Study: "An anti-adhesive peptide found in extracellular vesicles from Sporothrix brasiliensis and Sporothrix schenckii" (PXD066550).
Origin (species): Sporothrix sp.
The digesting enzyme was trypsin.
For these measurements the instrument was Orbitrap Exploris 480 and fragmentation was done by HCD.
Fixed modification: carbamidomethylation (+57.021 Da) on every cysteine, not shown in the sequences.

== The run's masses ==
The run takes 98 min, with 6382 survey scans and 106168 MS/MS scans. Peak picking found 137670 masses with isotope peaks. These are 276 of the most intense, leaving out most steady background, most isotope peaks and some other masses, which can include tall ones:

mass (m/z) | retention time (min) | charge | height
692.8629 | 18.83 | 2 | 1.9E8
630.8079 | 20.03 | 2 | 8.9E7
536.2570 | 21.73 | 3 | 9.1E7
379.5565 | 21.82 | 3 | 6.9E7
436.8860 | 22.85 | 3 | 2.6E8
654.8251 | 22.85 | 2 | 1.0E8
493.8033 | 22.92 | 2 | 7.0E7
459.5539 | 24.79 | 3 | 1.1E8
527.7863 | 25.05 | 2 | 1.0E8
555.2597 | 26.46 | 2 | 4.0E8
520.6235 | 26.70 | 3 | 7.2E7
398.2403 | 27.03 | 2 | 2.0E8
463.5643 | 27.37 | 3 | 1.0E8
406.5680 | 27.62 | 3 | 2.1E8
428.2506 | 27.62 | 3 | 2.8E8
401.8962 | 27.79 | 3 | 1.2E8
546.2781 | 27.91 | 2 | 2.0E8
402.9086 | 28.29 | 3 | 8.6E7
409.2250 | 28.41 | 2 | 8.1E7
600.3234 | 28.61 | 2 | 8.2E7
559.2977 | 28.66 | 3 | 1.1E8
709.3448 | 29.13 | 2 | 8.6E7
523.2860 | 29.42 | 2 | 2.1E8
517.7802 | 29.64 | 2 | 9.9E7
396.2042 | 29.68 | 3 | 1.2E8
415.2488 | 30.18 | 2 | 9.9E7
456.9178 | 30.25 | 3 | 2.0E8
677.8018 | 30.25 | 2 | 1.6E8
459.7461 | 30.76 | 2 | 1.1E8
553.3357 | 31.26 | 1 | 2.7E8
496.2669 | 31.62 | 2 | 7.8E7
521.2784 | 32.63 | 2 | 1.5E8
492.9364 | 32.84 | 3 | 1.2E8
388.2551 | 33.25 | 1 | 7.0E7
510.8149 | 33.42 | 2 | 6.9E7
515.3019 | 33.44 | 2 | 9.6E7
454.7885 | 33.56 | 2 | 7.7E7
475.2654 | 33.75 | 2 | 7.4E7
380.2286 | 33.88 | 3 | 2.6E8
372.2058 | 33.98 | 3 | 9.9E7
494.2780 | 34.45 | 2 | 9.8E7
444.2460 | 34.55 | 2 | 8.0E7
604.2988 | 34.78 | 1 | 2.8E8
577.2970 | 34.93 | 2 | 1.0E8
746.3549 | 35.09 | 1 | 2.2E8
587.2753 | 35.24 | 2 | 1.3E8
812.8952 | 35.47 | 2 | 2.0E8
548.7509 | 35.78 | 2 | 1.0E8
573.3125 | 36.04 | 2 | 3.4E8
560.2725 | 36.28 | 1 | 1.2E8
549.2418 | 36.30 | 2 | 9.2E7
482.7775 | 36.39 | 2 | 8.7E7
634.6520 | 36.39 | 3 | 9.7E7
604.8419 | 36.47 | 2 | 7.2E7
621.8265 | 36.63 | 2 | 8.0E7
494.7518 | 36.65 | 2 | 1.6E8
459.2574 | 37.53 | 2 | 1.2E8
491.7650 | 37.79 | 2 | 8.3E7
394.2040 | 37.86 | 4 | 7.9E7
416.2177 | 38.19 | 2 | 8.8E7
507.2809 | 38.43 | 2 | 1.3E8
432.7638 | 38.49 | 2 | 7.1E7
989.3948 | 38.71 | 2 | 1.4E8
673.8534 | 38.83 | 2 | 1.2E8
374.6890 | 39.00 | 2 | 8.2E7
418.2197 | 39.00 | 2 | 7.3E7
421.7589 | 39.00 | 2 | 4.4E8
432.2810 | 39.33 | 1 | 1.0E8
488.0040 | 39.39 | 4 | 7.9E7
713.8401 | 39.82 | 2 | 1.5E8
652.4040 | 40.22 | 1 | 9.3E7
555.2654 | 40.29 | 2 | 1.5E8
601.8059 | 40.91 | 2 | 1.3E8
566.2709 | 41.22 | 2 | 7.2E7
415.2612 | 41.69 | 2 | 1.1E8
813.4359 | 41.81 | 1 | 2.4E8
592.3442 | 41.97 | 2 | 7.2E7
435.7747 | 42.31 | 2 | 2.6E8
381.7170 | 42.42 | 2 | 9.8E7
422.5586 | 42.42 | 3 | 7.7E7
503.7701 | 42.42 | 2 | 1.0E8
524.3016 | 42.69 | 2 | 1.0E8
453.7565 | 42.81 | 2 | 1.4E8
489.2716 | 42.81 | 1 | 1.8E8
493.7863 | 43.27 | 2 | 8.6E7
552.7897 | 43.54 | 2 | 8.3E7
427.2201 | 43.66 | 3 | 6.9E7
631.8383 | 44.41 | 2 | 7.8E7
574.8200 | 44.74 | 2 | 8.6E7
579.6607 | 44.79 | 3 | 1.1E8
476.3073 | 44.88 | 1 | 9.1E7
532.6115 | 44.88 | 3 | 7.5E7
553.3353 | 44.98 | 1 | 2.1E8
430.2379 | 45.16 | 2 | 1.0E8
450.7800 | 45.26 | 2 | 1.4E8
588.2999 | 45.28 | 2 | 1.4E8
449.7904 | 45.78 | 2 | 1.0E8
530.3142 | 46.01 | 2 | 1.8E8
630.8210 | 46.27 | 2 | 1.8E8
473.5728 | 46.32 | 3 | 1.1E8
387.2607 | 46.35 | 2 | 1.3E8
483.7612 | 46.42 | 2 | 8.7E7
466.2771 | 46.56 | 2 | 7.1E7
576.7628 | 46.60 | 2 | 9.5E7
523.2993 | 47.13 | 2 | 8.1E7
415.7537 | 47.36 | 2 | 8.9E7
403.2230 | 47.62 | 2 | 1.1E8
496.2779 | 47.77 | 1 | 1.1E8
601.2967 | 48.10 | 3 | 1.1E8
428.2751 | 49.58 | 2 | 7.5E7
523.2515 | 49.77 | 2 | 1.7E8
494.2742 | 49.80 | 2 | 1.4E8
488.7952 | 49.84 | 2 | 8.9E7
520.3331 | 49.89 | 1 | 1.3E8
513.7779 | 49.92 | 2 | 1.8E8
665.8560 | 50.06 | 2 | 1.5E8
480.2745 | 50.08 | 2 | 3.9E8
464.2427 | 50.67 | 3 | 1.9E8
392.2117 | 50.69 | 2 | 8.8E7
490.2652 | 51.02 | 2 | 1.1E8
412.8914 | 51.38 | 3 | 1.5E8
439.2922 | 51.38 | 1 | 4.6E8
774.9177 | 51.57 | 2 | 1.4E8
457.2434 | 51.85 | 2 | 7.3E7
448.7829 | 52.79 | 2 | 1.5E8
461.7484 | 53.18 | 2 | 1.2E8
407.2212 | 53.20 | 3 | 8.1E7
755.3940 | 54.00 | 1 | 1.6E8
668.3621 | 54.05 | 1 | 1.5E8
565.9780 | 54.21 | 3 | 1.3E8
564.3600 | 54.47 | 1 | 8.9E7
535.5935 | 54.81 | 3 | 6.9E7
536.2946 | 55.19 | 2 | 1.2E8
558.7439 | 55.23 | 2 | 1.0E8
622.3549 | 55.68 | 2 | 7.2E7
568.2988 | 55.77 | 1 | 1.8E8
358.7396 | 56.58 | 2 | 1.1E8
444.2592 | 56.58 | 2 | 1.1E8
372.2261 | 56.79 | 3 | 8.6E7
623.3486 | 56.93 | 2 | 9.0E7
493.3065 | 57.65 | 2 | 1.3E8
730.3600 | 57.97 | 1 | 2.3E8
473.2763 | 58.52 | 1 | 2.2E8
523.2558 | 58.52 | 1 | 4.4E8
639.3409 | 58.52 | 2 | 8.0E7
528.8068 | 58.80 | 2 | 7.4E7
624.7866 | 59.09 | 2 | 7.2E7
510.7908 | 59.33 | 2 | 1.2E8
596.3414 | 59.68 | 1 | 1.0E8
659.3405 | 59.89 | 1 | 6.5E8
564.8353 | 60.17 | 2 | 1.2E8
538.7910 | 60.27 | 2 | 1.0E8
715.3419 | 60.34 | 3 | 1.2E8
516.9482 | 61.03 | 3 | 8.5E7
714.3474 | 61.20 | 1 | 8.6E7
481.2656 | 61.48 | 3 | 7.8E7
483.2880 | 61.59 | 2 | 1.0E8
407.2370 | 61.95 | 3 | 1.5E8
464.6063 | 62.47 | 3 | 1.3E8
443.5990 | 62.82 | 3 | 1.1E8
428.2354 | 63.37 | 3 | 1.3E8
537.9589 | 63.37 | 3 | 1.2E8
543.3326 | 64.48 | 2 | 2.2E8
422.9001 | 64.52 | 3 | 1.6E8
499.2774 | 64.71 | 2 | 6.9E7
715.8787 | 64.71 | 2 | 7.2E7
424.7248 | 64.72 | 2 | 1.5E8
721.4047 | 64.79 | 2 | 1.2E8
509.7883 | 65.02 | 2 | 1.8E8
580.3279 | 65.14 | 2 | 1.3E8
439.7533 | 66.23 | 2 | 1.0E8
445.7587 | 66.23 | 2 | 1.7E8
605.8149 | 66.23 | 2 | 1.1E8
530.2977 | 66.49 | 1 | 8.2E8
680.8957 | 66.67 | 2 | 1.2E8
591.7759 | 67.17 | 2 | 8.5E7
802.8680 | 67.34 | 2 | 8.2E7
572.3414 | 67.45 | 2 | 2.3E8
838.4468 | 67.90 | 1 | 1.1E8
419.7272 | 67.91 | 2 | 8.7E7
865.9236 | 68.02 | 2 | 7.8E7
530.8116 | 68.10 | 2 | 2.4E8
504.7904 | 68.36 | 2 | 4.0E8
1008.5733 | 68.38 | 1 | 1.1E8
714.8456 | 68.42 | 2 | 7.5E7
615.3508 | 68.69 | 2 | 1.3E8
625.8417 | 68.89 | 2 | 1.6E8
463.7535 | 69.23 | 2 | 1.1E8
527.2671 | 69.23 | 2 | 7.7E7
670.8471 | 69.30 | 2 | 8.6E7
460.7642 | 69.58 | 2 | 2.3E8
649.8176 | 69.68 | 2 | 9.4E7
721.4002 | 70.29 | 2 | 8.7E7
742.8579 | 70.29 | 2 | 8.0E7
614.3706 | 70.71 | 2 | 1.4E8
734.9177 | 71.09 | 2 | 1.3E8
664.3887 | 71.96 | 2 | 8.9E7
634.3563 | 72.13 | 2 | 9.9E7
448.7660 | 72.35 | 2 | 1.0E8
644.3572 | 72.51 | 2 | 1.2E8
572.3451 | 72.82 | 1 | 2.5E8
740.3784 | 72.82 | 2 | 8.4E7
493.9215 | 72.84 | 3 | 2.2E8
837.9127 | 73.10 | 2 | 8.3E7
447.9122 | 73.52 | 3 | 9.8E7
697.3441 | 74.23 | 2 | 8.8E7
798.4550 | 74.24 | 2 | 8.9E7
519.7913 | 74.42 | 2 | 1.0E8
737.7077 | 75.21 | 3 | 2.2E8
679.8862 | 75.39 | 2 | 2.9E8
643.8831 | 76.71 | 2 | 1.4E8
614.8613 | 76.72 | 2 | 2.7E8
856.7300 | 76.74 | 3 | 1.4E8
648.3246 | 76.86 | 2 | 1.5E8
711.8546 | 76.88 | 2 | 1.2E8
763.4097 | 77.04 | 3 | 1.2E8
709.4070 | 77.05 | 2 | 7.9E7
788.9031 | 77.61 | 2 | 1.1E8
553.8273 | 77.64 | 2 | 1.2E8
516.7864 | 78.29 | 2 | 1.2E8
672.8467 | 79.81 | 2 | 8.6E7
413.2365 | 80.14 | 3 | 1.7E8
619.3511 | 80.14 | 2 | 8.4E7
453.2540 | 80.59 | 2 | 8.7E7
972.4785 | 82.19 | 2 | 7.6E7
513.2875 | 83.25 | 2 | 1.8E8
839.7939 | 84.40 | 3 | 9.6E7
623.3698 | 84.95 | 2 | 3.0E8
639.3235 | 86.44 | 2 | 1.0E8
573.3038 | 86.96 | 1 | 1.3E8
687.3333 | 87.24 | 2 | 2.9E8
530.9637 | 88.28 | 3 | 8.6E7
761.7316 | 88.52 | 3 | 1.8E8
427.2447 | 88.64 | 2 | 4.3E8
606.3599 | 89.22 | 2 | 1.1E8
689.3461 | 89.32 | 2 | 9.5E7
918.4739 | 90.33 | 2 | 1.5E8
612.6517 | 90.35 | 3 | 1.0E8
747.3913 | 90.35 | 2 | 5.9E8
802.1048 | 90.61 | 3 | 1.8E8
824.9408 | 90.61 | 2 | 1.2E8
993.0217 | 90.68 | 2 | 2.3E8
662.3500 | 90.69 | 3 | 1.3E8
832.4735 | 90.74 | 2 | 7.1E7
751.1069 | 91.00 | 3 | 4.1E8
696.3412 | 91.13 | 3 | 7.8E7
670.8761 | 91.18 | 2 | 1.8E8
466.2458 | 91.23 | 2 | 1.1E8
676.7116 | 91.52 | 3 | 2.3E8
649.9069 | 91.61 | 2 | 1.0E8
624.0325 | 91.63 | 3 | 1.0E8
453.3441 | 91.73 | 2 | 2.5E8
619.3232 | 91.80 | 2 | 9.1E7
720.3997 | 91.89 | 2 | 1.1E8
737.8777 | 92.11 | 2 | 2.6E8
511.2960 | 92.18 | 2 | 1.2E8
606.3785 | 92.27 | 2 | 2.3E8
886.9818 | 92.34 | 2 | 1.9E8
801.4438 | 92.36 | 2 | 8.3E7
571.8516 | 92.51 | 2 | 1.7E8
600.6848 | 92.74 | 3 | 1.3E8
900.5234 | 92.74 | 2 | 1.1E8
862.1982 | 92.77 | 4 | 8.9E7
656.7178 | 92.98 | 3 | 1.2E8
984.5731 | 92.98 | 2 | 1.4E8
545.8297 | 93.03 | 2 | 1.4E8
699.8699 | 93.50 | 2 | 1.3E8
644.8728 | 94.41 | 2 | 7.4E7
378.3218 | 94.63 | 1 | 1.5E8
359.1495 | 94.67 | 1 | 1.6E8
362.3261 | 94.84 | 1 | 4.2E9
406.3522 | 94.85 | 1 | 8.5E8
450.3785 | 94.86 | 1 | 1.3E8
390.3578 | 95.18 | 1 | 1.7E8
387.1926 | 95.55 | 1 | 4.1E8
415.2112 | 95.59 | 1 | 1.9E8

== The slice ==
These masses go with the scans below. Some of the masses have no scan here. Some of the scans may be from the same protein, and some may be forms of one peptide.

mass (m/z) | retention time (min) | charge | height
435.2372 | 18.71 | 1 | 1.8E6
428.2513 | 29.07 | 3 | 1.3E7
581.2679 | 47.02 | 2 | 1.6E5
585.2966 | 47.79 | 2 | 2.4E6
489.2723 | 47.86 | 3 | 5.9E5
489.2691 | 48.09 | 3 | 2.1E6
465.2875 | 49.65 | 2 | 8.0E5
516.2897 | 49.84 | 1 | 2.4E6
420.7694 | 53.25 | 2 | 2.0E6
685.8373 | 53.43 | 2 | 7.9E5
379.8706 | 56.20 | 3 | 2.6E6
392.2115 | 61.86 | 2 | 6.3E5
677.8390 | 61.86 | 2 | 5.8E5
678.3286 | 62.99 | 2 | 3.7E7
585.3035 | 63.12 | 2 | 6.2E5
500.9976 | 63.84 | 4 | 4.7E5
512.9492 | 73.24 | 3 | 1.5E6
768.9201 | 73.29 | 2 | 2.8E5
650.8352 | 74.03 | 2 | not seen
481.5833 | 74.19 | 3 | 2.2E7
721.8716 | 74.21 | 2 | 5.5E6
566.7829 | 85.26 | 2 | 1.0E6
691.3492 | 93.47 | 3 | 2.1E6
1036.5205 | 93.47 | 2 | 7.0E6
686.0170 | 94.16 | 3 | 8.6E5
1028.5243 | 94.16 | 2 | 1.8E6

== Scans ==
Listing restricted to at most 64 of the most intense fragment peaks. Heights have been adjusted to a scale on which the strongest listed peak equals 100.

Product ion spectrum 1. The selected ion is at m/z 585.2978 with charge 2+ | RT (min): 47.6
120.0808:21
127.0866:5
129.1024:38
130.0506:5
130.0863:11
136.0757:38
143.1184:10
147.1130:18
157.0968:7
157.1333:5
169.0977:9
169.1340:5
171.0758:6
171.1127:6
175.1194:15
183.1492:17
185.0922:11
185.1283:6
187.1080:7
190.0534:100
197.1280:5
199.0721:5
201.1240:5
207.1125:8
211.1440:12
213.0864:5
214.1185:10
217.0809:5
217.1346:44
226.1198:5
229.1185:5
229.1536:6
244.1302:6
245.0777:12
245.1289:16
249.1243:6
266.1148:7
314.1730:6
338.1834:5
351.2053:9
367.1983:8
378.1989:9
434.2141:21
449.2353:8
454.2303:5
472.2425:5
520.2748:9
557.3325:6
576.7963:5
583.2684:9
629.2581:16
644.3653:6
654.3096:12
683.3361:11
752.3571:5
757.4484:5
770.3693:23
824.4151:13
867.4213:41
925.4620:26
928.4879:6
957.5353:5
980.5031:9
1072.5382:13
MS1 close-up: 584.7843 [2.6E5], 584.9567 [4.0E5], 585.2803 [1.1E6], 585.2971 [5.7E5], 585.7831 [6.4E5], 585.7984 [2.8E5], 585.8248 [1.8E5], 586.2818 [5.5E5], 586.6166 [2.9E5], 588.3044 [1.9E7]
Likeliest peptide: PFTGIASEGYK
Estimated confidence: confident
Source protein: Cytochrome c oxidase subunit 5B, mitochondrial (cox5, A0ABP0BCZ9, Sporothrix eucalyptigena)
Fragment assignments:
- Imm-F, 120.08
- y1-H2O, 129.10
- y1-NH3, 130.09
- Imm-Y, 136.08
- y1, 147.11
- a2, 217.13
- b2, 245.13
- y3, 367.20
- y9-H2O++, 454.23
- y5, 583.27
- y6, 654.31
- y8, 824.42
- y9, 925.46
- y10, 1072.54

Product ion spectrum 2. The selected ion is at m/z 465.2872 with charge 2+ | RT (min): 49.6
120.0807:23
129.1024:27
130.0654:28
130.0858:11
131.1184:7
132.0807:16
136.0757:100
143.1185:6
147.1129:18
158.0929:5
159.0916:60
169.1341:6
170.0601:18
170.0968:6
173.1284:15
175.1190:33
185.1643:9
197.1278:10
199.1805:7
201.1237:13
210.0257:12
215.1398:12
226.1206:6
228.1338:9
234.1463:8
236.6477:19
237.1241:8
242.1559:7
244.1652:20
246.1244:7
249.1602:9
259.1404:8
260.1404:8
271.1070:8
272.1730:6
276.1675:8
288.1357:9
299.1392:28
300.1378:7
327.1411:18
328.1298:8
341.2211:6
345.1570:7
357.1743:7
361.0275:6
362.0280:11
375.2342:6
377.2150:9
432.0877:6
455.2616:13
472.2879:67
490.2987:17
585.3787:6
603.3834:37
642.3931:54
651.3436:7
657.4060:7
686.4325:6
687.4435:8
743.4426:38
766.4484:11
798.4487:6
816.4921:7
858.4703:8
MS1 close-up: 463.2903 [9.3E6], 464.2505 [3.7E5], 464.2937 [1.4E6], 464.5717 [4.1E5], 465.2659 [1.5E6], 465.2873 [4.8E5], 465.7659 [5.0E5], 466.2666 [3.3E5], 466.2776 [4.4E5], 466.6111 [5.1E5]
Likeliest peptide: IENILISK
Estimated confidence: fairly confident
Source protein: non-specific serine/threonine protein kinase (KIN2, A0ABP0CPE0, Sporothrix eucalyptigena)
Fragment assignments:
- y1-H2O, 129.10
- y1-NH3, 130.09
- y1, 147.11
- a2, 215.14
- y2, 234.15
- b3, 357.17
- y6, 687.44
- b7-NH3, 766.45
- y7, 816.49

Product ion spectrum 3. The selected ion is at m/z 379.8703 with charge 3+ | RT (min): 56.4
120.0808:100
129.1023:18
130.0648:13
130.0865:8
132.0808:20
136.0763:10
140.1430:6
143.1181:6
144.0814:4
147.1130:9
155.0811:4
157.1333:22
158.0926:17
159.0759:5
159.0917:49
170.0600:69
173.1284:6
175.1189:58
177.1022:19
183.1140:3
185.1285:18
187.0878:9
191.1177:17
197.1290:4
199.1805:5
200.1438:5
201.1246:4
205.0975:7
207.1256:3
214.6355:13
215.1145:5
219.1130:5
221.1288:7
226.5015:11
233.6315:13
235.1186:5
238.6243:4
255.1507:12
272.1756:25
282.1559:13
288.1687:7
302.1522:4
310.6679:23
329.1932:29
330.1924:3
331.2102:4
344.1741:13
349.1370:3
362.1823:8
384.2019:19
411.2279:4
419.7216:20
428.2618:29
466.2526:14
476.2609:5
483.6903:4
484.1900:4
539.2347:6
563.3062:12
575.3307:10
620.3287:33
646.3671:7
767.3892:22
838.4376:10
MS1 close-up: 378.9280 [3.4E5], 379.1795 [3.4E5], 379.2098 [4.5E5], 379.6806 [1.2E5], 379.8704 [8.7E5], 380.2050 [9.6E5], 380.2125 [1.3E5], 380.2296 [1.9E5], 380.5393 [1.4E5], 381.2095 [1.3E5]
Likeliest peptide: WIAFGPHGPR
Estimated confidence: confident
Source protein: Cytochrome c oxidase subunit 5B, mitochondrial (cox5, A0ABP0BCZ9, Sporothrix eucalyptigena)
Fragment assignments:
- Imm-F, 120.08
- internal GP, 155.08
- internal IA-CO, 157.13
- y1-NH3, 158.09
- Imm-W, 159.09
- y1, 175.12
- internal FG-CO, 177.10
- internal IA, 185.13
- internal AF-CO, 191.12
- internal FG, 205.10
- internal PH-CO, 207.13
- internal AF, 219.11
- y4++, 233.63
- internal PH, 235.12
- y2, 272.18
- y5++, 282.16
- y6-NH3++, 302.15
- y6++, 310.67
- y3, 329.19
- y7++, 384.20
- y8++, 419.72
- y4, 466.25
- y9++, 476.26
- y5, 563.31
- y6, 620.33
- y7, 767.39
- y8, 838.44

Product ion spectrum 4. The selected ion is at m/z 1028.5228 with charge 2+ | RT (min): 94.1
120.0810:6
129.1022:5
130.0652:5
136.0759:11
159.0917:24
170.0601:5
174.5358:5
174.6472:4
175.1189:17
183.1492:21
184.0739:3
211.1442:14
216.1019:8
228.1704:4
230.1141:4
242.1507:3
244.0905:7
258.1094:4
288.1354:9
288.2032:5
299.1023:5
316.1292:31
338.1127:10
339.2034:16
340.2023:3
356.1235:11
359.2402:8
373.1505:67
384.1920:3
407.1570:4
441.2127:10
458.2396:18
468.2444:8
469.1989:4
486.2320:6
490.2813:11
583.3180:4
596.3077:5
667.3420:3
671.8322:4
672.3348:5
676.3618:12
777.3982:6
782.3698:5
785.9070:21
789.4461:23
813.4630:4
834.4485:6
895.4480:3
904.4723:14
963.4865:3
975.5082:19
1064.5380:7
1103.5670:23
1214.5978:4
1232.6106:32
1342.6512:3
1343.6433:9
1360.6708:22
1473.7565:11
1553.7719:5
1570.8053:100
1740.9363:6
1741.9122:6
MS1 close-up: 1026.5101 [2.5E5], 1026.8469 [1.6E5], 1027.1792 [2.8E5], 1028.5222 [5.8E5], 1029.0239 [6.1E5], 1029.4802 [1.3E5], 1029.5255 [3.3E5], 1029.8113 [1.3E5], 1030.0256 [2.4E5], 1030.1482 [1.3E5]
Likeliest peptide: WEGLPLQEQADLWMALR
Estimated confidence: confident
Source protein: Cytochrome c oxidase subunit 5B, mitochondrial (cox5, A0ABP0BCZ9, Sporothrix eucalyptigena)
Fragment assignments:
- Imm-W, 159.09
- y1, 175.12
- internal LP-CO, 183.15
- internal LP, 211.14
- internal QE-CO, 230.11
- internal LQ, 242.15
- internal QE, 258.11
- a2, 288.14
- y2, 288.20
- b2, 316.13
- internal PLQ, 339.20
- y3, 359.24
- b3, 373.15
- a4, 458.24
- internal PLQE, 468.24
- b4, 486.23
- y4, 490.28
- internal PLQEQ, 596.31
- internal PLQEQA, 667.34
- y11-H2O++, 671.83
- y11-H2O++ isotope, 672.33
- y5, 676.36
- y13-NH3++, 777.40
- y13++, 785.91
- y6, 789.45
- y7, 904.47
- y8, 975.51
- y9, 1103.57
- y10-H2O, 1214.60
- y10, 1232.61
- y11-H2O, 1342.65
- y11-NH3, 1343.64
- y11, 1360.67
- y12, 1473.76
- y13-NH3, 1553.77
- y13, 1570.81

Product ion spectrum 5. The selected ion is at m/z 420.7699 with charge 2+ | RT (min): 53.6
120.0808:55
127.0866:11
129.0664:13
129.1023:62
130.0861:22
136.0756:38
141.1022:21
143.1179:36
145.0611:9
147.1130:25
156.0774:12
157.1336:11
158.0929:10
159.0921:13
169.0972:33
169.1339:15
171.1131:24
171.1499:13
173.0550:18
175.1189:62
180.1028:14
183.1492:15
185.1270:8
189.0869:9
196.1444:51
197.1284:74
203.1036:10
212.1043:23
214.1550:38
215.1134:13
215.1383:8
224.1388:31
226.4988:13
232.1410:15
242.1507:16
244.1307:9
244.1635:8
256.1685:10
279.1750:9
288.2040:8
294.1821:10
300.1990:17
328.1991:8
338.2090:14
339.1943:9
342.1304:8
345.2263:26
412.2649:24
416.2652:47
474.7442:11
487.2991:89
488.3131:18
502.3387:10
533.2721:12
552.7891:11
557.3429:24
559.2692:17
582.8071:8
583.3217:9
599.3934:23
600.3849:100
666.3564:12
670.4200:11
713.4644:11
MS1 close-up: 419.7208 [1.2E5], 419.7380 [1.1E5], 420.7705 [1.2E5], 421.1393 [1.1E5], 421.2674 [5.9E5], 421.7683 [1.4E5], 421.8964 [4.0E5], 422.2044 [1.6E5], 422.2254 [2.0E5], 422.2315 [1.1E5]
Likeliest peptide: GLAPTLLR
Estimated confidence: leaning
Alternative assignments: AGIPTIIR (doubtful)
Source protein: Carrier protein ymc1 (YMC1, A0ABP0CJS3, Sporothrix eucalyptigena), if the peptide is right
Fragment assignments for the leading candidate:
- a2, 143.12
- y1-NH3, 158.09
- b2, 171.11
- y1, 175.12
- a3, 214.16
- b3-H2O, 224.14
- b3, 242.15
- y2, 288.20
- y5++, 300.20
- y4, 502.34
- y5, 599.39
- y6, 670.42

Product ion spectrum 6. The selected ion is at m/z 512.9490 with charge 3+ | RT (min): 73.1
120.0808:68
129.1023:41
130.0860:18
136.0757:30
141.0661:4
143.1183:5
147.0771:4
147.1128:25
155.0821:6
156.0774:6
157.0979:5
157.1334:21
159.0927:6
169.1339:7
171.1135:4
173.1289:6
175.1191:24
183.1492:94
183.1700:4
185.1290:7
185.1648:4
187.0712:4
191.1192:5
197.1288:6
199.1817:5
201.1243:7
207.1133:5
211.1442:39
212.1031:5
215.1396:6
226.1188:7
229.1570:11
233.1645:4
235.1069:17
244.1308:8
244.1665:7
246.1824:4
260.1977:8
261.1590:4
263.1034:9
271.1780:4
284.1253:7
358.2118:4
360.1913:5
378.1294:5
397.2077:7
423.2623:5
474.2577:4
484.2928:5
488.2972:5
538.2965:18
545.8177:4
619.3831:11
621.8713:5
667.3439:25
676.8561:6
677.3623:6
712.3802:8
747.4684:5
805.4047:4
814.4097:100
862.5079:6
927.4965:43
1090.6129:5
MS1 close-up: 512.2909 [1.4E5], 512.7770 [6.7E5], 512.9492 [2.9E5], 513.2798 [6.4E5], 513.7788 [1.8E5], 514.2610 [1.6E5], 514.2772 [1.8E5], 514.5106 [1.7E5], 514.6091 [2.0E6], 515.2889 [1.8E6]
Likeliest peptide: LADFDLDKPVYLK
Estimated confidence: confident
Source protein: non-specific serine/threonine protein kinase (KIN2, A0ABP0CPE0, Sporothrix eucalyptigena)
Fragment assignments:
- Imm-F, 120.08
- y1-H2O, 129.10
- y1-NH3, 130.09
- Imm-Y, 136.08
- y1, 147.11
- a2, 157.13
- b2, 185.13
- y2, 260.20
- internal PVY, 360.19
- internal DFD, 378.13
- y3, 423.26
- y8++, 488.30
- y9++, 545.82
- y5, 619.38
- y11++, 676.86
- y11++ isotope, 677.36
- y12++, 712.38
- y6, 747.47
- y7, 862.51
- y9, 1090.61

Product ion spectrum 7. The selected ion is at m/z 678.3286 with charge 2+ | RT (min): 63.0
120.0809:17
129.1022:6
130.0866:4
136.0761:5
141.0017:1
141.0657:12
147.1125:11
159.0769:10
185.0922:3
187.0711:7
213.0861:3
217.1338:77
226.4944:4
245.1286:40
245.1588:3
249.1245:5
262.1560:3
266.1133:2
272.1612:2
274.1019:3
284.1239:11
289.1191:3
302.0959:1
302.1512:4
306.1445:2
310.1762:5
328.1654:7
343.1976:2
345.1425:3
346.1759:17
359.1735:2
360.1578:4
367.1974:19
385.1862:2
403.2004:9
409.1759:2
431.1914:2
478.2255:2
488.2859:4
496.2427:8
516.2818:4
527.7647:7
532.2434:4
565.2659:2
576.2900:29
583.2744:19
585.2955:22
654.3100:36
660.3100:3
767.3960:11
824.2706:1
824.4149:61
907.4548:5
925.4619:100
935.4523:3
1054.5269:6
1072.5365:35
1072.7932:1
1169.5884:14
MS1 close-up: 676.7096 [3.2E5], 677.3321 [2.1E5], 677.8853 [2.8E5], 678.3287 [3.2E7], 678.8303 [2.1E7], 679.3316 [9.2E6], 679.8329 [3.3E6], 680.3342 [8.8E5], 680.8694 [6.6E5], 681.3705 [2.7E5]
Against scan 1, this peptide measures about 186.06 Da heavier. Shared peaks include that scan's y1, y3, y5, y6, y8, y9 and y10. Shifted by that mass: scan 1's b2 to 431.19 (b4 here).
Likeliest peptide: ADPFTGIASEGYK
Estimated confidence: confident
Source protein: Cytochrome c oxidase subunit 5B, mitochondrial (cox5, A0ABP0BCZ9, Sporothrix eucalyptigena)
Fragment assignments:
- Imm-F, 120.08
- y1-H2O, 129.10
- y1-NH3, 130.09
- Imm-Y, 136.08
- y1, 147.11
- a2, 159.08
- internal DP-CO, 185.09
- b2, 187.07
- internal DP, 213.09
- internal PF-CO, 217.13
- internal PF, 245.13
- internal FT, 249.12
- b3-H2O, 266.11
- internal TGI, 272.16
- internal SEG, 274.10
- b3, 284.12
- internal FTG, 306.14
- y2, 310.18
- internal PFT-H2O, 328.17
- internal TGIA, 343.20
- internal ASEG, 345.14
- internal PFT, 346.18
- internal DPF, 360.16
- y3, 367.20
- a4, 403.20
- b4, 431.19
- y4-H2O, 478.23
- y4, 496.24
- internal PFTGI, 516.28
- y10-H2O++, 527.76
- b5, 532.24
- y5-H2O, 565.27
- y11-H2O++, 576.29
- y5, 583.27
- y11++, 585.30
- y6, 654.31
- y7, 767.40
- y8, 824.41
- y9-H2O, 907.45
- y9, 925.46
- y10-H2O, 1054.53
- y10, 1072.54
- y11, 1169.59

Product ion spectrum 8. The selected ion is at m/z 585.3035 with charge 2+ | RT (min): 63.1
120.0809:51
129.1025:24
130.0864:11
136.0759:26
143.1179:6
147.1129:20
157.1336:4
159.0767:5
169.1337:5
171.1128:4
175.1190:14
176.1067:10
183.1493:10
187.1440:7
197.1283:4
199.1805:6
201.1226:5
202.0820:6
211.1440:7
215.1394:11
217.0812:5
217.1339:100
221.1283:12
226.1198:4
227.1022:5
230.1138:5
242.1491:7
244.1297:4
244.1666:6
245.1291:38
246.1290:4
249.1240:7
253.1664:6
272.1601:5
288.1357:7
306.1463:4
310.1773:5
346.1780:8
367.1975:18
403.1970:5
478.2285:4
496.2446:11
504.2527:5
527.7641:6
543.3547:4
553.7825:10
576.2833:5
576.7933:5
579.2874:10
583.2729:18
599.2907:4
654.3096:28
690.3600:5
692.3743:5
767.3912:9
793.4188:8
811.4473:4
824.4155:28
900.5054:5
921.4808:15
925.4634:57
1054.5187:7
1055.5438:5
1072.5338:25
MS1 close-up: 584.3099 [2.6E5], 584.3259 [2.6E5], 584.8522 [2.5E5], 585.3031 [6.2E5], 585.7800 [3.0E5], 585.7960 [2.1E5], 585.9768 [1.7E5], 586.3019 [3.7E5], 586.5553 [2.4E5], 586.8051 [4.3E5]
The same precursor as scan 1, but 15 min later. Shared peaks include that scan's b2, y1, y3, y5, y6, y8, y9 and y10.
Likeliest peptide: PFTGIASEGYK
Estimated confidence: fairly confident
Source protein: Cytochrome c oxidase subunit 5B, mitochondrial (cox5, A0ABP0BCZ9, Sporothrix eucalyptigena)
Fragment assignments:
- Imm-F, 120.08
- y1-H2O, 129.10
- y1-NH3, 130.09
- Imm-Y, 136.08
- internal GI-CO, 143.12
- y1, 147.11
- internal TG, 159.08
- internal GI, 171.11
- internal SE, 217.08
- a2, 217.13
- internal FT-CO, 221.13
- internal GIA, 242.15
- b2, 245.13
- internal FT, 249.12
- internal TGI, 272.16
- internal FTG-H2O, 288.14
- internal FTG, 306.15
- y2, 310.18
- b3, 346.18
- y3, 367.20
- b4, 403.20
- y4-H2O, 478.23
- y4, 496.24
- y10-H2O++, 527.76
- precursor-H2O++, 576.28
- y5, 583.27
- y6, 654.31
- y7, 767.39
- y8, 824.42
- y9, 925.46
- y10-H2O, 1054.52
- y10, 1072.53

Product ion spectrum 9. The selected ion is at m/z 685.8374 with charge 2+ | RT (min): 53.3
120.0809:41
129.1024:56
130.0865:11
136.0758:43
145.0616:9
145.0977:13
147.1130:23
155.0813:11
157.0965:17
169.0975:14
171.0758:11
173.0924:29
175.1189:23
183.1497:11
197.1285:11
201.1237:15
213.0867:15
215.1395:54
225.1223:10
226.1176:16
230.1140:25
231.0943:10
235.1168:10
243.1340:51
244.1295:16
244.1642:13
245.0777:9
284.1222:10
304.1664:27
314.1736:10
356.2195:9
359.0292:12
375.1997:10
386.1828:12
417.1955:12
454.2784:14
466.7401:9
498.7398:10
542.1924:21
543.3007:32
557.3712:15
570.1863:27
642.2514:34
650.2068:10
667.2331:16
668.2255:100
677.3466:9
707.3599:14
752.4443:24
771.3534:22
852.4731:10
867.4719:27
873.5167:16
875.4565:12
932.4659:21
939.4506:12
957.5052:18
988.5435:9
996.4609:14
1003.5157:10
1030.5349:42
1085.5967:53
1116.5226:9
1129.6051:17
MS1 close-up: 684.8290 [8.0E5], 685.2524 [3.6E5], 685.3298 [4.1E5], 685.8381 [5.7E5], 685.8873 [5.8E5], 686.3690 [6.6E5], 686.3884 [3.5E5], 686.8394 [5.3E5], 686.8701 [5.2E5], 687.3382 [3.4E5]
Likeliest peptide: (+43.01)-LFAGPAPHTM(+15.99)NR
Estimated confidence: tentative
Source protein: Cytochrome c oxidase subunit 5B, mitochondrial (cox5, A0ABP0BCZ9, Sporothrix eucalyptigena), if the peptide is right
Fragment assignments:
- Imm-F, 120.08
- a1, 129.10
- b1, 157.10
- y1, 175.12
- b2, 304.17
- b3, 375.20
- y6++, 386.18
- y9-CH4SO++, 466.74
- y9++, 498.74
- y6-CH4SO, 707.36
- y6, 771.35
- y9-CH4SO, 932.47
- y8, 939.45
- y9, 996.46

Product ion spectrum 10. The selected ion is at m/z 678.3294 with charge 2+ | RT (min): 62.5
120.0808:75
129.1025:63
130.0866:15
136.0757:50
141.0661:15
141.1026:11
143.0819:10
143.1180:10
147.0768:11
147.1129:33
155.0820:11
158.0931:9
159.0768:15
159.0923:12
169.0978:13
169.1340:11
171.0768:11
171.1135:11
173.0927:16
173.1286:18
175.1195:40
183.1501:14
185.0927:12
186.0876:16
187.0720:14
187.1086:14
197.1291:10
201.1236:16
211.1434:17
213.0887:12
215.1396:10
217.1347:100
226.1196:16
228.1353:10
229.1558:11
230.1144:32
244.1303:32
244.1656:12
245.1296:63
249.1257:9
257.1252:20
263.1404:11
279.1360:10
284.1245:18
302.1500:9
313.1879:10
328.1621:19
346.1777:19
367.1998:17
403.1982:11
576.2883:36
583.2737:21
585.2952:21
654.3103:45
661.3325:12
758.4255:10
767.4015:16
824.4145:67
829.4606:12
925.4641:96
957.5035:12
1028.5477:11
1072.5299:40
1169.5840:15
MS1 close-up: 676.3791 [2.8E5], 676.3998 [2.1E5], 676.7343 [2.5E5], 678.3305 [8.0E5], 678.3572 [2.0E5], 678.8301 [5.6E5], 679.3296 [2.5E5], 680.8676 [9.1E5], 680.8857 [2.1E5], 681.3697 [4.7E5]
Same precursor as scan 7. Shared peaks include that scan's y5, y6, y7, y8, y9, y10, y11 and y11++.
Likeliest peptide: ADPFTGIASEGYK
Estimated confidence: confident
Source protein: Cytochrome c oxidase subunit 5B, mitochondrial (cox5, A0ABP0BCZ9, Sporothrix eucalyptigena)
Fragment assignments:
- Imm-F, 120.08
- y1-H2O, 129.10
- y1-NH3, 130.09
- Imm-Y, 136.08
- internal GI-CO, 143.12
- y1, 147.11
- a2, 159.08
- internal GI, 171.11
- internal DP-CO, 185.09
- b2, 187.07
- internal DP, 213.09
- internal PF-CO, 217.13
- internal PF, 245.13
- internal FT, 249.13
- b3, 284.12
- internal PFT, 346.18
- y3, 367.20
- internal PFTG, 403.20
- y11-H2O++, 576.29
- y5, 583.27
- y11++, 585.30
- y6, 654.31
- y7, 767.40
- y8, 824.41
- y9, 925.46
- y10, 1072.53
- y11, 1169.58

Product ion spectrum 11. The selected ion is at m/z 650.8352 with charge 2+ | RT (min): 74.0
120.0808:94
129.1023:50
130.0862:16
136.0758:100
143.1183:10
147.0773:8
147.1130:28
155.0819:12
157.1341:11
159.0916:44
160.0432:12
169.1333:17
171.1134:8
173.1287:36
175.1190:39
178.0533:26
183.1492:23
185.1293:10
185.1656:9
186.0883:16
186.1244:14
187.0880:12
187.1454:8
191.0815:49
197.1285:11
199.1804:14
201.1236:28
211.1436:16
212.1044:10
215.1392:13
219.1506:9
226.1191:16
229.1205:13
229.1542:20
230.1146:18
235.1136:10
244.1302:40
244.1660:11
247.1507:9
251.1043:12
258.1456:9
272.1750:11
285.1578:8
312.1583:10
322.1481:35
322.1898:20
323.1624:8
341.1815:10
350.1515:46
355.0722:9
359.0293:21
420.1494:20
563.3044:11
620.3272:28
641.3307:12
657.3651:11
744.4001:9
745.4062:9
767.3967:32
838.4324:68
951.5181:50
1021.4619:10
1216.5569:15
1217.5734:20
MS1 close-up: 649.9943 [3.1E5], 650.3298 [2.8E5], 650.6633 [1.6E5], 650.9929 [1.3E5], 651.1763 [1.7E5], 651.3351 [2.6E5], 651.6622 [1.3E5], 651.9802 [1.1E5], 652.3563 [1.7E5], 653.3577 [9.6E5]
Compared with scan 3, this peptide measures about 163.07 Da heavier. Recurring here: scan 3's y1, y2, y5, y6, y7 and y8.
Likeliest peptide: YWIAFGPHGPR
Estimated confidence: confident
Source protein: Cytochrome c oxidase subunit 5B, mitochondrial (cox5, A0ABP0BCZ9, Sporothrix eucalyptigena)
Fragment assignments:
- Imm-F, 120.08
- Imm-Y, 136.08
- Imm-W, 159.09
- y1, 175.12
- y2, 272.18
- b2, 350.15
- y5, 563.30
- y6, 620.33
- y7, 767.40
- y8, 838.43
- y9, 951.52

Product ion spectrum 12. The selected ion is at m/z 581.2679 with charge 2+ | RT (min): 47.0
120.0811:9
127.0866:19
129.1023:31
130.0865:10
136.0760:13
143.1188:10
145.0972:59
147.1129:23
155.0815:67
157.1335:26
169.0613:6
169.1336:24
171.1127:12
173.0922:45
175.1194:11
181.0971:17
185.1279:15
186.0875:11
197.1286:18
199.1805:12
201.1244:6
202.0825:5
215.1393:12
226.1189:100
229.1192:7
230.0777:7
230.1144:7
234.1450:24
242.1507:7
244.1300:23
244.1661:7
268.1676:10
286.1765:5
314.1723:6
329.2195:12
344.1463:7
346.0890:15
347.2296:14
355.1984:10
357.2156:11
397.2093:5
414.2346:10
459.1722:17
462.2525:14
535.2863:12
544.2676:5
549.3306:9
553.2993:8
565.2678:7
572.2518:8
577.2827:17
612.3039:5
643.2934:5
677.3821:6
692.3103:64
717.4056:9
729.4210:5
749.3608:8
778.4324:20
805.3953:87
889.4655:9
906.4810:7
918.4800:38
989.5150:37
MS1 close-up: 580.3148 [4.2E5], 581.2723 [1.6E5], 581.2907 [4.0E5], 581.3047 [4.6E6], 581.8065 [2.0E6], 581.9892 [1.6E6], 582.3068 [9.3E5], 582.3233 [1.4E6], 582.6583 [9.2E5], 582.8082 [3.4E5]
Likeliest peptide: NDVEDVIDDK
Estimated confidence: tentative
Source protein: U1 snRNP protein (PRP40_2, A0ABP0BT84, Sporothrix eucalyptigena), if the peptide is right
Fragment assignments:
- y1-H2O, 129.10
- y1-NH3, 130.09
- y1, 147.11
- a2, 202.08
- b2, 230.08
- y2-H2O, 244.13
- precursor-H2O++, 572.25

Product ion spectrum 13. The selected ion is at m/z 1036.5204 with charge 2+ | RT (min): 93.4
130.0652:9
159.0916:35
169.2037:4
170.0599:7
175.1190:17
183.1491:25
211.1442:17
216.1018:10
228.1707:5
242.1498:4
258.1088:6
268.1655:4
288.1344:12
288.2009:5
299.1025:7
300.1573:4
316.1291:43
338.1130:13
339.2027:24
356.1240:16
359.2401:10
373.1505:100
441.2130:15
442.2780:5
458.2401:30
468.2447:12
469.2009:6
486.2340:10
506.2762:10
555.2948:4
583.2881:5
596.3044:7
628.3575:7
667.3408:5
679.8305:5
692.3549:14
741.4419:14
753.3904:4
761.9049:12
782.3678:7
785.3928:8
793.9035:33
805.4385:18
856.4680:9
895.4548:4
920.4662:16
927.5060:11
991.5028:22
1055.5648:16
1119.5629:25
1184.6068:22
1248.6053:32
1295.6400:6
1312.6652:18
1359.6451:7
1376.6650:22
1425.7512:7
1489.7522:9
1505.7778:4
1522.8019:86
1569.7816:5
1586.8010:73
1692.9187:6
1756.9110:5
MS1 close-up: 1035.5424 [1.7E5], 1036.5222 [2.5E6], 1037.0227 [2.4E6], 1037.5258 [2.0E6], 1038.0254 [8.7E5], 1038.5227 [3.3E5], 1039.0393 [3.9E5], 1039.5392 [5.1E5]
Compared with scan 4, the neutral mass is about 16.00 Da heavier. Shared peaks include that scan's b2, b3, b4, y1, y2 and y3. Moved by the same mass: scan 4's y4 to 506.28, y5 to 692.35, y6 to 805.44, y7 to 920.47, y8 to 991.50.
Likeliest peptide: WEGLPLQEQADLWM(+15.99)ALR
Estimated confidence: confident
Source protein: Cytochrome c oxidase subunit 5B, mitochondrial (cox5, A0ABP0BCZ9, Sporothrix eucalyptigena)
Fragment assignments:
- Imm-W, 159.09
- y1, 175.12
- internal LP-CO, 183.15
- internal LP, 211.14
- internal LQ, 242.15
- internal QE, 258.11
- internal GLP, 268.17
- a2, 288.13
- y2, 288.20
- internal EGL, 300.16
- b2, 316.13
- internal PLQ, 339.20
- y3, 359.24
- b3, 373.15
- y4-CH4SO, 442.28
- a4, 458.24
- internal PLQE, 468.24
- b4, 486.23
- y4, 506.28
- a5, 555.29
- b5, 583.29
- internal PLQEQ, 596.30
- y5-CH4SO, 628.36
- internal PLQEQA, 667.34
- y11-H2O++, 679.83
- y5, 692.35
- y6-CH4SO, 741.44
- y13-CH4SO++, 761.90
- y13-NH3++, 785.39
- y13++, 793.90
- y6, 805.44
- y7-CH4SO, 856.47
- y7, 920.47
- y8-CH4SO, 927.51
- y8, 991.50
- y9-CH4SO, 1055.56
- y9, 1119.56
- y10-CH4SO, 1184.61
- y10, 1248.61
- y11-CH4SO, 1312.67
- y11-NH3, 1359.65
- y11, 1376.67
- y12-CH4SO, 1425.75
- y12, 1489.75
- y13-CH4SO, 1522.80
- y13-NH3, 1569.78
- y13, 1586.80
- y15, 1756.91

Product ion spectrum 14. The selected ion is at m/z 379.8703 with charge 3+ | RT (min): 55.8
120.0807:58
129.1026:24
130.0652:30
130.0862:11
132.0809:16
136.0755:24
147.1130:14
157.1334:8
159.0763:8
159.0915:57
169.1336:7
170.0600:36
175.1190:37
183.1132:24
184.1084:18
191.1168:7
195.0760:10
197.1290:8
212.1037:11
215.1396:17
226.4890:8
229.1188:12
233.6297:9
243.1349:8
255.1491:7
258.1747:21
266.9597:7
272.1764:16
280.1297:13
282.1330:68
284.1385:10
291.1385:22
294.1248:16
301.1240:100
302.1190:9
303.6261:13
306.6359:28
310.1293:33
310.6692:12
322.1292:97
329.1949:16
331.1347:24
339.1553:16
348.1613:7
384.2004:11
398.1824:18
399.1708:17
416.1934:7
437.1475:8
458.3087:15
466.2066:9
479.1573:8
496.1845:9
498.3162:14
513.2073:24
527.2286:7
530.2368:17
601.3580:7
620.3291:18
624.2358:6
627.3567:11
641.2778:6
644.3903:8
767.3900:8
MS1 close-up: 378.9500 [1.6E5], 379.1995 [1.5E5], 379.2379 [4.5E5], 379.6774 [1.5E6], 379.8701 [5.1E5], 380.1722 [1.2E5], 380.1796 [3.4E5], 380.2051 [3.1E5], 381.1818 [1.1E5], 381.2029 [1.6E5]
Same precursor as scan 3. The peaks in common include scan 3's y1, y2, y3, y4++, y6, y6++, y7 and y7++.
Likeliest peptide: WIAFGPHGPR
Estimated confidence: leaning
Source protein: Cytochrome c oxidase subunit 5B, mitochondrial (cox5, A0ABP0BCZ9, Sporothrix eucalyptigena), if the peptide is right
Fragment assignments:
- Imm-F, 120.08
- Imm-W, 159.09
- y1, 175.12
- y4++, 233.63
- y2-NH3, 255.15
- y2, 272.18
- y6++, 310.67
- y3, 329.19
- y7++, 384.20
- y6, 620.33
- y7, 767.39

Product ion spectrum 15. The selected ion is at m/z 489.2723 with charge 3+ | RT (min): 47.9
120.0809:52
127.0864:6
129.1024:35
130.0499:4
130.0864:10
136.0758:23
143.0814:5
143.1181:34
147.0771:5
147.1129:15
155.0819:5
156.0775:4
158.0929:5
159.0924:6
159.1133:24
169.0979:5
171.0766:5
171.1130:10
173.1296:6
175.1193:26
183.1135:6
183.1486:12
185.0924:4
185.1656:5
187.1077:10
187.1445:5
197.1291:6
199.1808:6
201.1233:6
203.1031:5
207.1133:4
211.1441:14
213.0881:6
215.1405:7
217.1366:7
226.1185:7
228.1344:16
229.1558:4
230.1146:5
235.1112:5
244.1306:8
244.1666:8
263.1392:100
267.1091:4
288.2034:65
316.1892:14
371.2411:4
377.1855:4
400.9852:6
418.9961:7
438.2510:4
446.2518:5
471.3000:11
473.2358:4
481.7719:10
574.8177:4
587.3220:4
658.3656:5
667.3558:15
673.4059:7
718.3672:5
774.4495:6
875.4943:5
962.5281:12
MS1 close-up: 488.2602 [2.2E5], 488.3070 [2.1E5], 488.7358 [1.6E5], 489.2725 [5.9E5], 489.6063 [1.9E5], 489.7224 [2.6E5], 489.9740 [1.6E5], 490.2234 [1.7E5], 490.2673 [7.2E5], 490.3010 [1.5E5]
Likeliest peptide: GLFSVSTTSSKPVR
Estimated confidence: confident
Source protein: non-specific serine/threonine protein kinase (KIN2, A0ABP0CPE0, Sporothrix eucalyptigena)
Fragment assignments:
- Imm-F, 120.08
- a2, 143.12
- y1-NH3, 158.09
- b2, 171.11
- y1, 175.12
- y3, 371.24
- y8++, 438.25
- y9++, 481.77
- y11++, 574.82
- y6, 673.41
- y7, 774.45
- y8, 875.49
- y9, 962.53

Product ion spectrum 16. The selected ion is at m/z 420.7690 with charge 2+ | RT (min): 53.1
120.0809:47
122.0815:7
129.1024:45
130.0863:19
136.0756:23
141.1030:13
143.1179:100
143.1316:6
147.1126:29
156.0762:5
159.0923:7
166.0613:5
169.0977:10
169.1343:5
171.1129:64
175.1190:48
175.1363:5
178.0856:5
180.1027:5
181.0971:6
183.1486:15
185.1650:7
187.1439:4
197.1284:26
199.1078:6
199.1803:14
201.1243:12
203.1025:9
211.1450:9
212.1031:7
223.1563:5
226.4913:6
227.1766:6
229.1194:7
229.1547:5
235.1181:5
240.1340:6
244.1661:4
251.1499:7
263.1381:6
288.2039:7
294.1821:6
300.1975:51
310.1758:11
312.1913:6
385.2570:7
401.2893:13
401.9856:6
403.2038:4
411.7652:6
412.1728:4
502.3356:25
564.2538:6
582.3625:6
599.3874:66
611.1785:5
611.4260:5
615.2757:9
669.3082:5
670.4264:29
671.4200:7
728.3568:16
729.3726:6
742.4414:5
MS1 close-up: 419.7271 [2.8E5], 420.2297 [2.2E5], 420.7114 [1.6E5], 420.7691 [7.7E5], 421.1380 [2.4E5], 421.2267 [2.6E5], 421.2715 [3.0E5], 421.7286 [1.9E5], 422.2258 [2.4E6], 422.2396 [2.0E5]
Likeliest peptide: GLAPTLLR
Estimated confidence: confident
Source protein: Carrier protein ymc1 (YMC1, A0ABP0CJS3, Sporothrix eucalyptigena)
Fragment assignments:
- internal AP-CO, 141.10
- a2, 143.12
- internal AP, 169.10
- b2, 171.11
- y1, 175.12
- internal PT-H2O, 181.10
- internal PT, 199.11
- internal LL-CO, 199.18
- internal LL, 227.18
- y2, 288.20
- internal PTL-H2O, 294.18
- y5++, 300.20
- internal PTL, 312.19
- y3, 401.29
- precursor-H2O++, 411.77
- y4, 502.34
- y5-NH3, 582.36
- y5, 599.39
- y6, 670.43

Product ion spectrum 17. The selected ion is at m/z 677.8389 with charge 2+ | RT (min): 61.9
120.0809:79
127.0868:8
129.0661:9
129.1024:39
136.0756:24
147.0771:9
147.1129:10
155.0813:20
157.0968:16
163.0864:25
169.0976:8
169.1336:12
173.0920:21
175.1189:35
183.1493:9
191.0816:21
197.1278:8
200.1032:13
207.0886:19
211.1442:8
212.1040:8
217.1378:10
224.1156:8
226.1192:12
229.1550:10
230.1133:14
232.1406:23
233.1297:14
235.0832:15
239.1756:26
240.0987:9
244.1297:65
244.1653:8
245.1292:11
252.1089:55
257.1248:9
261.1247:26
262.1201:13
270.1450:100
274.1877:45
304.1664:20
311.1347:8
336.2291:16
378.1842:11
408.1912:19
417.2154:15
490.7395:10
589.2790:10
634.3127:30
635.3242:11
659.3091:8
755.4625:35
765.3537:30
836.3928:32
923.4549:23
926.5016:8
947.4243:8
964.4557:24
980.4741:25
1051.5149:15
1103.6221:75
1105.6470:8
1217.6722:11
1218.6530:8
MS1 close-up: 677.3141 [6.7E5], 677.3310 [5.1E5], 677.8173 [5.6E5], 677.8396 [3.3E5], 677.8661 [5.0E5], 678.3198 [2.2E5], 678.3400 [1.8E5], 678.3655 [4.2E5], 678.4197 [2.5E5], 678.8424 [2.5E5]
Likeliest peptide: (+43.01)-LFAGPAPHTMNR
Estimated confidence: tentative
Source protein: Cytochrome c oxidase subunit 5B, mitochondrial (cox5, A0ABP0BCZ9, Sporothrix eucalyptigena), if the peptide is right
Fragment assignments:
- Imm-F, 120.08
- a1, 129.10
- b1, 157.10
- y1, 175.12
- internal AGP, 226.12
- b2, 304.17
- y6++, 378.18
- y9++, 490.74
- y8, 923.45
- y9, 980.47
- y10, 1051.51

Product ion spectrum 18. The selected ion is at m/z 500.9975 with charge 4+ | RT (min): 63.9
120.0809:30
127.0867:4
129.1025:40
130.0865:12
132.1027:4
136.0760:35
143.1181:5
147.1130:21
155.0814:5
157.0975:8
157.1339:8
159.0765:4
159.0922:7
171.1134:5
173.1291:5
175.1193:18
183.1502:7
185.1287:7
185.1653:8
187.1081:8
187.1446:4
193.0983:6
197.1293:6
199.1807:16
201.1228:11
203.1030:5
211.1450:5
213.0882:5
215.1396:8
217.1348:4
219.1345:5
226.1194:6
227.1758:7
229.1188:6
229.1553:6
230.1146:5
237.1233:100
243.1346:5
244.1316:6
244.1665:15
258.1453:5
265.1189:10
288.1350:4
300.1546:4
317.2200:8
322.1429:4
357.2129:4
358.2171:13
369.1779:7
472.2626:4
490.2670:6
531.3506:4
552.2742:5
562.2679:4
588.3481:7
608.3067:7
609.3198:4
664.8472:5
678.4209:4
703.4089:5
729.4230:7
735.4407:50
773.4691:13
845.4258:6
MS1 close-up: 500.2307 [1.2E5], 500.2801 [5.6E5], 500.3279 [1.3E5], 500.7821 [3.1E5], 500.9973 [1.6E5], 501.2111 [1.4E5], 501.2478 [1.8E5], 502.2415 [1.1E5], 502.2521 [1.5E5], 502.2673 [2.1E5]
Likeliest peptide: NDVEDVIDDKHFEVTPK via the M+1 peak
Estimated confidence: leaning
Source protein: U1 snRNP protein (PRP40_2, A0ABP0BT84, Sporothrix eucalyptigena), if the peptide is right
Fragment assignments:
- Imm-F, 120.08
- y1-H2O, 129.10
- y1-NH3, 130.09
- y1, 147.11
- y2, 244.17
- y10++, 608.31
- y11++, 664.85

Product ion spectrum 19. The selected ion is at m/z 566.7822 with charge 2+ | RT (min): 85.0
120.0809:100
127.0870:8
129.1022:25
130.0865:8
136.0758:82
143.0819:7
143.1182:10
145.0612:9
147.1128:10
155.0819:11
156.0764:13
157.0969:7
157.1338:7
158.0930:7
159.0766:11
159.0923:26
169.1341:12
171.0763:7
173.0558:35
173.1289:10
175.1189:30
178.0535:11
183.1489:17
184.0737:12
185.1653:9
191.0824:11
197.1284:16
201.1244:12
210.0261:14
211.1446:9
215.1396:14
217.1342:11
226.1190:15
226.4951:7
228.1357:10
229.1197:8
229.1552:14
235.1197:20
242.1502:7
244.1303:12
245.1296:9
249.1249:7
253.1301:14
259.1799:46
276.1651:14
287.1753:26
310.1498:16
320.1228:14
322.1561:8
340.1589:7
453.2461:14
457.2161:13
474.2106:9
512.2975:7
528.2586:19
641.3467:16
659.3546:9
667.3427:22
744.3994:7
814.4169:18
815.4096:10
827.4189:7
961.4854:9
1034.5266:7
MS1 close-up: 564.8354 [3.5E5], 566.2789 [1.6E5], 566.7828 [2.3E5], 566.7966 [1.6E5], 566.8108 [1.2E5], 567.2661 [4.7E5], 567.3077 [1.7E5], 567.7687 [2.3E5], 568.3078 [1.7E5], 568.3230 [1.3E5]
Likeliest peptide: AAYWIAFGPH
Estimated confidence: confident
Source protein: Cytochrome c oxidase subunit 5B, mitochondrial (cox5, A0ABP0BCZ9, Sporothrix eucalyptigena)
Fragment assignments:
- Imm-F, 120.08
- Imm-Y, 136.08
- b2, 143.08
- y1, 156.08
- Imm-W, 159.09
- y2-H2O, 235.12
- y2, 253.13
- y3, 310.15
- y4, 457.22
- b4-H2O, 474.21
- y5, 528.26
- y6, 641.35
- y7, 827.42

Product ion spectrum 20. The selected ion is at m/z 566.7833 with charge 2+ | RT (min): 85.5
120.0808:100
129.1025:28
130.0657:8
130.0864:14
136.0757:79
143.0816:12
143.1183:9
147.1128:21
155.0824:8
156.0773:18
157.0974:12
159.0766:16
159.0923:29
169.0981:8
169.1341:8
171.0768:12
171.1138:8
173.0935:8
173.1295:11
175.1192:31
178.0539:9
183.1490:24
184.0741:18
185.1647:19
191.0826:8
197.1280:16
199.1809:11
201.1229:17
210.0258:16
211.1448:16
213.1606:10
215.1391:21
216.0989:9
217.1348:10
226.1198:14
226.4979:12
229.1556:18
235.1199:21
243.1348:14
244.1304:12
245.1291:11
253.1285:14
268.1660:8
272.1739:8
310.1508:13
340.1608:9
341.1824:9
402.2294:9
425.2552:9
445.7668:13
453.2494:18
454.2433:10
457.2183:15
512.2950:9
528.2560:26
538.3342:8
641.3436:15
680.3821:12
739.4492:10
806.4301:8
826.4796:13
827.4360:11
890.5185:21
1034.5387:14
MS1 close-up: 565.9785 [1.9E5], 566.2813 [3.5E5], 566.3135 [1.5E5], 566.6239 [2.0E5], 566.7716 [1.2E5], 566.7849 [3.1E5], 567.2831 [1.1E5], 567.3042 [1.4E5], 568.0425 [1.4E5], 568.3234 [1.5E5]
The same precursor as scan 19. The peaks in common include scan 19's b2, y1, y2, y3, y4, y5, y6 and y7.
Likeliest peptide: AAYWIAFGPH
Estimated confidence: confident
Source protein: Cytochrome c oxidase subunit 5B, mitochondrial (cox5, A0ABP0BCZ9, Sporothrix eucalyptigena)
Fragment assignments:
- Imm-F, 120.08
- Imm-Y, 136.08
- b2, 143.08
- y1, 156.08
- Imm-W, 159.09
- y2-H2O, 235.12
- y2, 253.13
- y3, 310.15
- y4, 457.22
- y5, 528.26
- y6, 641.34
- y7, 827.44

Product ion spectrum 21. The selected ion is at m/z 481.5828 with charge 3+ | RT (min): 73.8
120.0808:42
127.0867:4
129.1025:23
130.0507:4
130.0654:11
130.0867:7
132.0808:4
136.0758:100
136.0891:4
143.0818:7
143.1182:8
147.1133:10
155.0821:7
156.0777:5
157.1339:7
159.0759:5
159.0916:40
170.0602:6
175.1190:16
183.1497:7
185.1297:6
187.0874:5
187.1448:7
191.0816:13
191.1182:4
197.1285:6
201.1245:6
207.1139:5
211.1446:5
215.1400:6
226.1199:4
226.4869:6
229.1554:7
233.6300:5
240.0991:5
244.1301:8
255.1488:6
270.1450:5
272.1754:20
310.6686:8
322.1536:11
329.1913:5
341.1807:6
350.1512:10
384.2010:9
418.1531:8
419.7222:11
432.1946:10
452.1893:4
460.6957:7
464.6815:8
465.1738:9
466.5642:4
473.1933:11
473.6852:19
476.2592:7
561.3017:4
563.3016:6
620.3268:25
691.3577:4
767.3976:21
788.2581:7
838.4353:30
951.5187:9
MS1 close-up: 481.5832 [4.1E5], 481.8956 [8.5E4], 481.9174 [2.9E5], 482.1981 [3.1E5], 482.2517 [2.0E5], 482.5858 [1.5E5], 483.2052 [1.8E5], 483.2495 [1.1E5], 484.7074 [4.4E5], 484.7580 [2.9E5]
Compared with scan 11, the neutral mass is about 142.07 Da heavier. Recurring here: scan 11's y1, y2, y5, y6, y7, y8 and y9.
Likeliest peptide: AAYWIAFGPHGPR
Estimated confidence: confident
Source protein: Cytochrome c oxidase subunit 5B, mitochondrial (cox5, A0ABP0BCZ9, Sporothrix eucalyptigena)
Fragment assignments:
- Imm-F, 120.08
- internal GP-CO, 127.09
- Imm-Y, 136.08
- b2, 143.08
- internal GP, 155.08
- internal IA-CO, 157.13
- Imm-W, 159.09
- y1, 175.12
- internal IA, 185.13
- y4++, 233.63
- y2-NH3, 255.15
- y2, 272.18
- y6++, 310.67
- internal YW-CO, 322.15
- y3, 329.19
- internal YW, 350.15
- y7++, 384.20
- y8++, 419.72
- y9++, 476.26
- y5, 563.30
- y6, 620.33
- y7, 767.40
- y8, 838.44
- y9, 951.52

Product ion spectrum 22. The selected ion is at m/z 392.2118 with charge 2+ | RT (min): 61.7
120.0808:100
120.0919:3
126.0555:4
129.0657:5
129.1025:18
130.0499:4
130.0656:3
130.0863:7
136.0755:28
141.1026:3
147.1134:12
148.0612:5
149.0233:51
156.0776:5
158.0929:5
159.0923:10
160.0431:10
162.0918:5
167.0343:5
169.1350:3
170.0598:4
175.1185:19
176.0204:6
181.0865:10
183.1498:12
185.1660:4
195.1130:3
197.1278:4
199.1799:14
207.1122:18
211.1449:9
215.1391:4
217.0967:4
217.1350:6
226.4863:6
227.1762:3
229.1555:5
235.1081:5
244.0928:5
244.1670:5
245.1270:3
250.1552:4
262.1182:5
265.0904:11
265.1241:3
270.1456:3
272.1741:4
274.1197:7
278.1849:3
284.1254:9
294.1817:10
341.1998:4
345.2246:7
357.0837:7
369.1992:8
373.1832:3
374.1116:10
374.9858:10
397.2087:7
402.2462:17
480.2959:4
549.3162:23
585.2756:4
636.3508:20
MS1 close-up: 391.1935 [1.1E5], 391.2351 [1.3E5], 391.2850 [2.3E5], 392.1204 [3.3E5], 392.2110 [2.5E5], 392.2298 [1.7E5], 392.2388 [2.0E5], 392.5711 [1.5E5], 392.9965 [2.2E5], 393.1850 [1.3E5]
Likeliest peptide: FSFGGLR
Estimated confidence: fairly confident
Source protein: non-specific serine/threonine protein kinase (KIN2, A0ABP0CPE0, Sporothrix eucalyptigena)
Fragment assignments:
- Imm-F, 120.08
- y1-NH3, 158.09
- y1, 175.12
- a2, 207.11
- b2-H2O, 217.10
- b2, 235.11
- internal FGG, 262.12
- y3, 345.22
- y4, 402.25
- y5, 549.32
- y6, 636.35

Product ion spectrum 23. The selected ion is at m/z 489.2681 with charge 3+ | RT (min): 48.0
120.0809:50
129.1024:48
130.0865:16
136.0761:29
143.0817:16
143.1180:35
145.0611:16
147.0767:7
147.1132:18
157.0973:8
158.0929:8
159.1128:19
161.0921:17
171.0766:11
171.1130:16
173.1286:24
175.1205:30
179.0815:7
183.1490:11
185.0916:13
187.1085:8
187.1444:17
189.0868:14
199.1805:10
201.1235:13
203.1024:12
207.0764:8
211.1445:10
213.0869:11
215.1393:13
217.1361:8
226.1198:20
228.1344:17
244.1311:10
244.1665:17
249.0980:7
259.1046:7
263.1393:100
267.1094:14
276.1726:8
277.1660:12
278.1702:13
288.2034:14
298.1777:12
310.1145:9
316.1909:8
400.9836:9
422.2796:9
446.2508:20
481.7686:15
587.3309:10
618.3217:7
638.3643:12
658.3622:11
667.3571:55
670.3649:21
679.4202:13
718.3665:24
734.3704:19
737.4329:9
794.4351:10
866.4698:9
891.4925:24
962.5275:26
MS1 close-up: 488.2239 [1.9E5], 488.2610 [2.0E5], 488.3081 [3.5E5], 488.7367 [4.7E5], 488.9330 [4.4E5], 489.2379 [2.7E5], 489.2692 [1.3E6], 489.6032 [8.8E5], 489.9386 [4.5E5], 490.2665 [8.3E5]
Likeliest peptide: unknown

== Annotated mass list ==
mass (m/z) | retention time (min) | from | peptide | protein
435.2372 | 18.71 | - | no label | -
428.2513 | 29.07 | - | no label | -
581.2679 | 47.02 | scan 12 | NDVEDVIDDK (uncertain) | U1 snRNP protein (A0ABP0BT84), if the peptide is right
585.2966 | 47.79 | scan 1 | PFTGIASEGYK | cox5
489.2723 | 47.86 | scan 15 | GLFSVSTTSSKPVR | KIN2
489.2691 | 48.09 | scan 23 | no label | -
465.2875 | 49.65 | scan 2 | IENILISK | KIN2
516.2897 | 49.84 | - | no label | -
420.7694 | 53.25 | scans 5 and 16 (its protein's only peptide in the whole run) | GLAPTLLR | YMC1 (rests on one peptide)
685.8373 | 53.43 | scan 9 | (+43.01)-LFAGPAPHTM(+15.99)NR (only a guess) | cox5, if the peptide is right
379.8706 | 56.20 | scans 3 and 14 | WIAFGPHGPR | cox5
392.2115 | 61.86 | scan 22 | FSFGGLR | KIN2
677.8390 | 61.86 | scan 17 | (+43.01)-LFAGPAPHTMNR (uncertain) | cox5, if the peptide is right
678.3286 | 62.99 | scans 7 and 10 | ADPFTGIASEGYK | cox5
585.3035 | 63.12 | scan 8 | PFTGIASEGYK | cox5
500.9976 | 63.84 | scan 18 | NDVEDVIDDKHFEVTPK via the M+1 peak (uncertain) | U1 snRNP protein (A0ABP0BT84), if the peptide is right
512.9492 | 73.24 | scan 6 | LADFDLDKPVYLK | KIN2
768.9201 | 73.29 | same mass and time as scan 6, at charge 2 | LADFDLDKPVYLK | KIN2
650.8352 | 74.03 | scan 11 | YWIAFGPHGPR | cox5
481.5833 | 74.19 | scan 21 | AAYWIAFGPHGPR | cox5
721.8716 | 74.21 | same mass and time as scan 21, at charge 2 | AAYWIAFGPHGPR | cox5
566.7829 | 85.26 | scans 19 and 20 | AAYWIAFGPH | cox5
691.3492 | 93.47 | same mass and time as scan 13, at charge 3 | WEGLPLQEQADLWM(+15.99)ALR | cox5
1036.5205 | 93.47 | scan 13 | WEGLPLQEQADLWM(+15.99)ALR | cox5
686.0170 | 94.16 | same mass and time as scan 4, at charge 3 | WEGLPLQEQADLWMALR | cox5
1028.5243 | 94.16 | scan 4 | WEGLPLQEQADLWMALR | cox5

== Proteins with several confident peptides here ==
- Scans 1, 3, 4, 7, 8, 10, 11, 13, 19, 20 and 21: 7 peptides of Cytochrome c oxidase subunit 5B, mitochondrial (cox5, A0ABP0BCZ9, Sporothrix eucalyptigena). These scans cover residues 50-66, 83-95 and 152-164 of its 176 residues. Scans 9, 14 and 17 may belong here too.
- Scans 2, 6, 15 and 22: 4 peptides of non-specific serine/threonine protein kinase (KIN2, A0ABP0CPE0, Sporothrix eucalyptigena). These scans cover residues 305-312, 862-888 and 943-949 of its 1063 residues.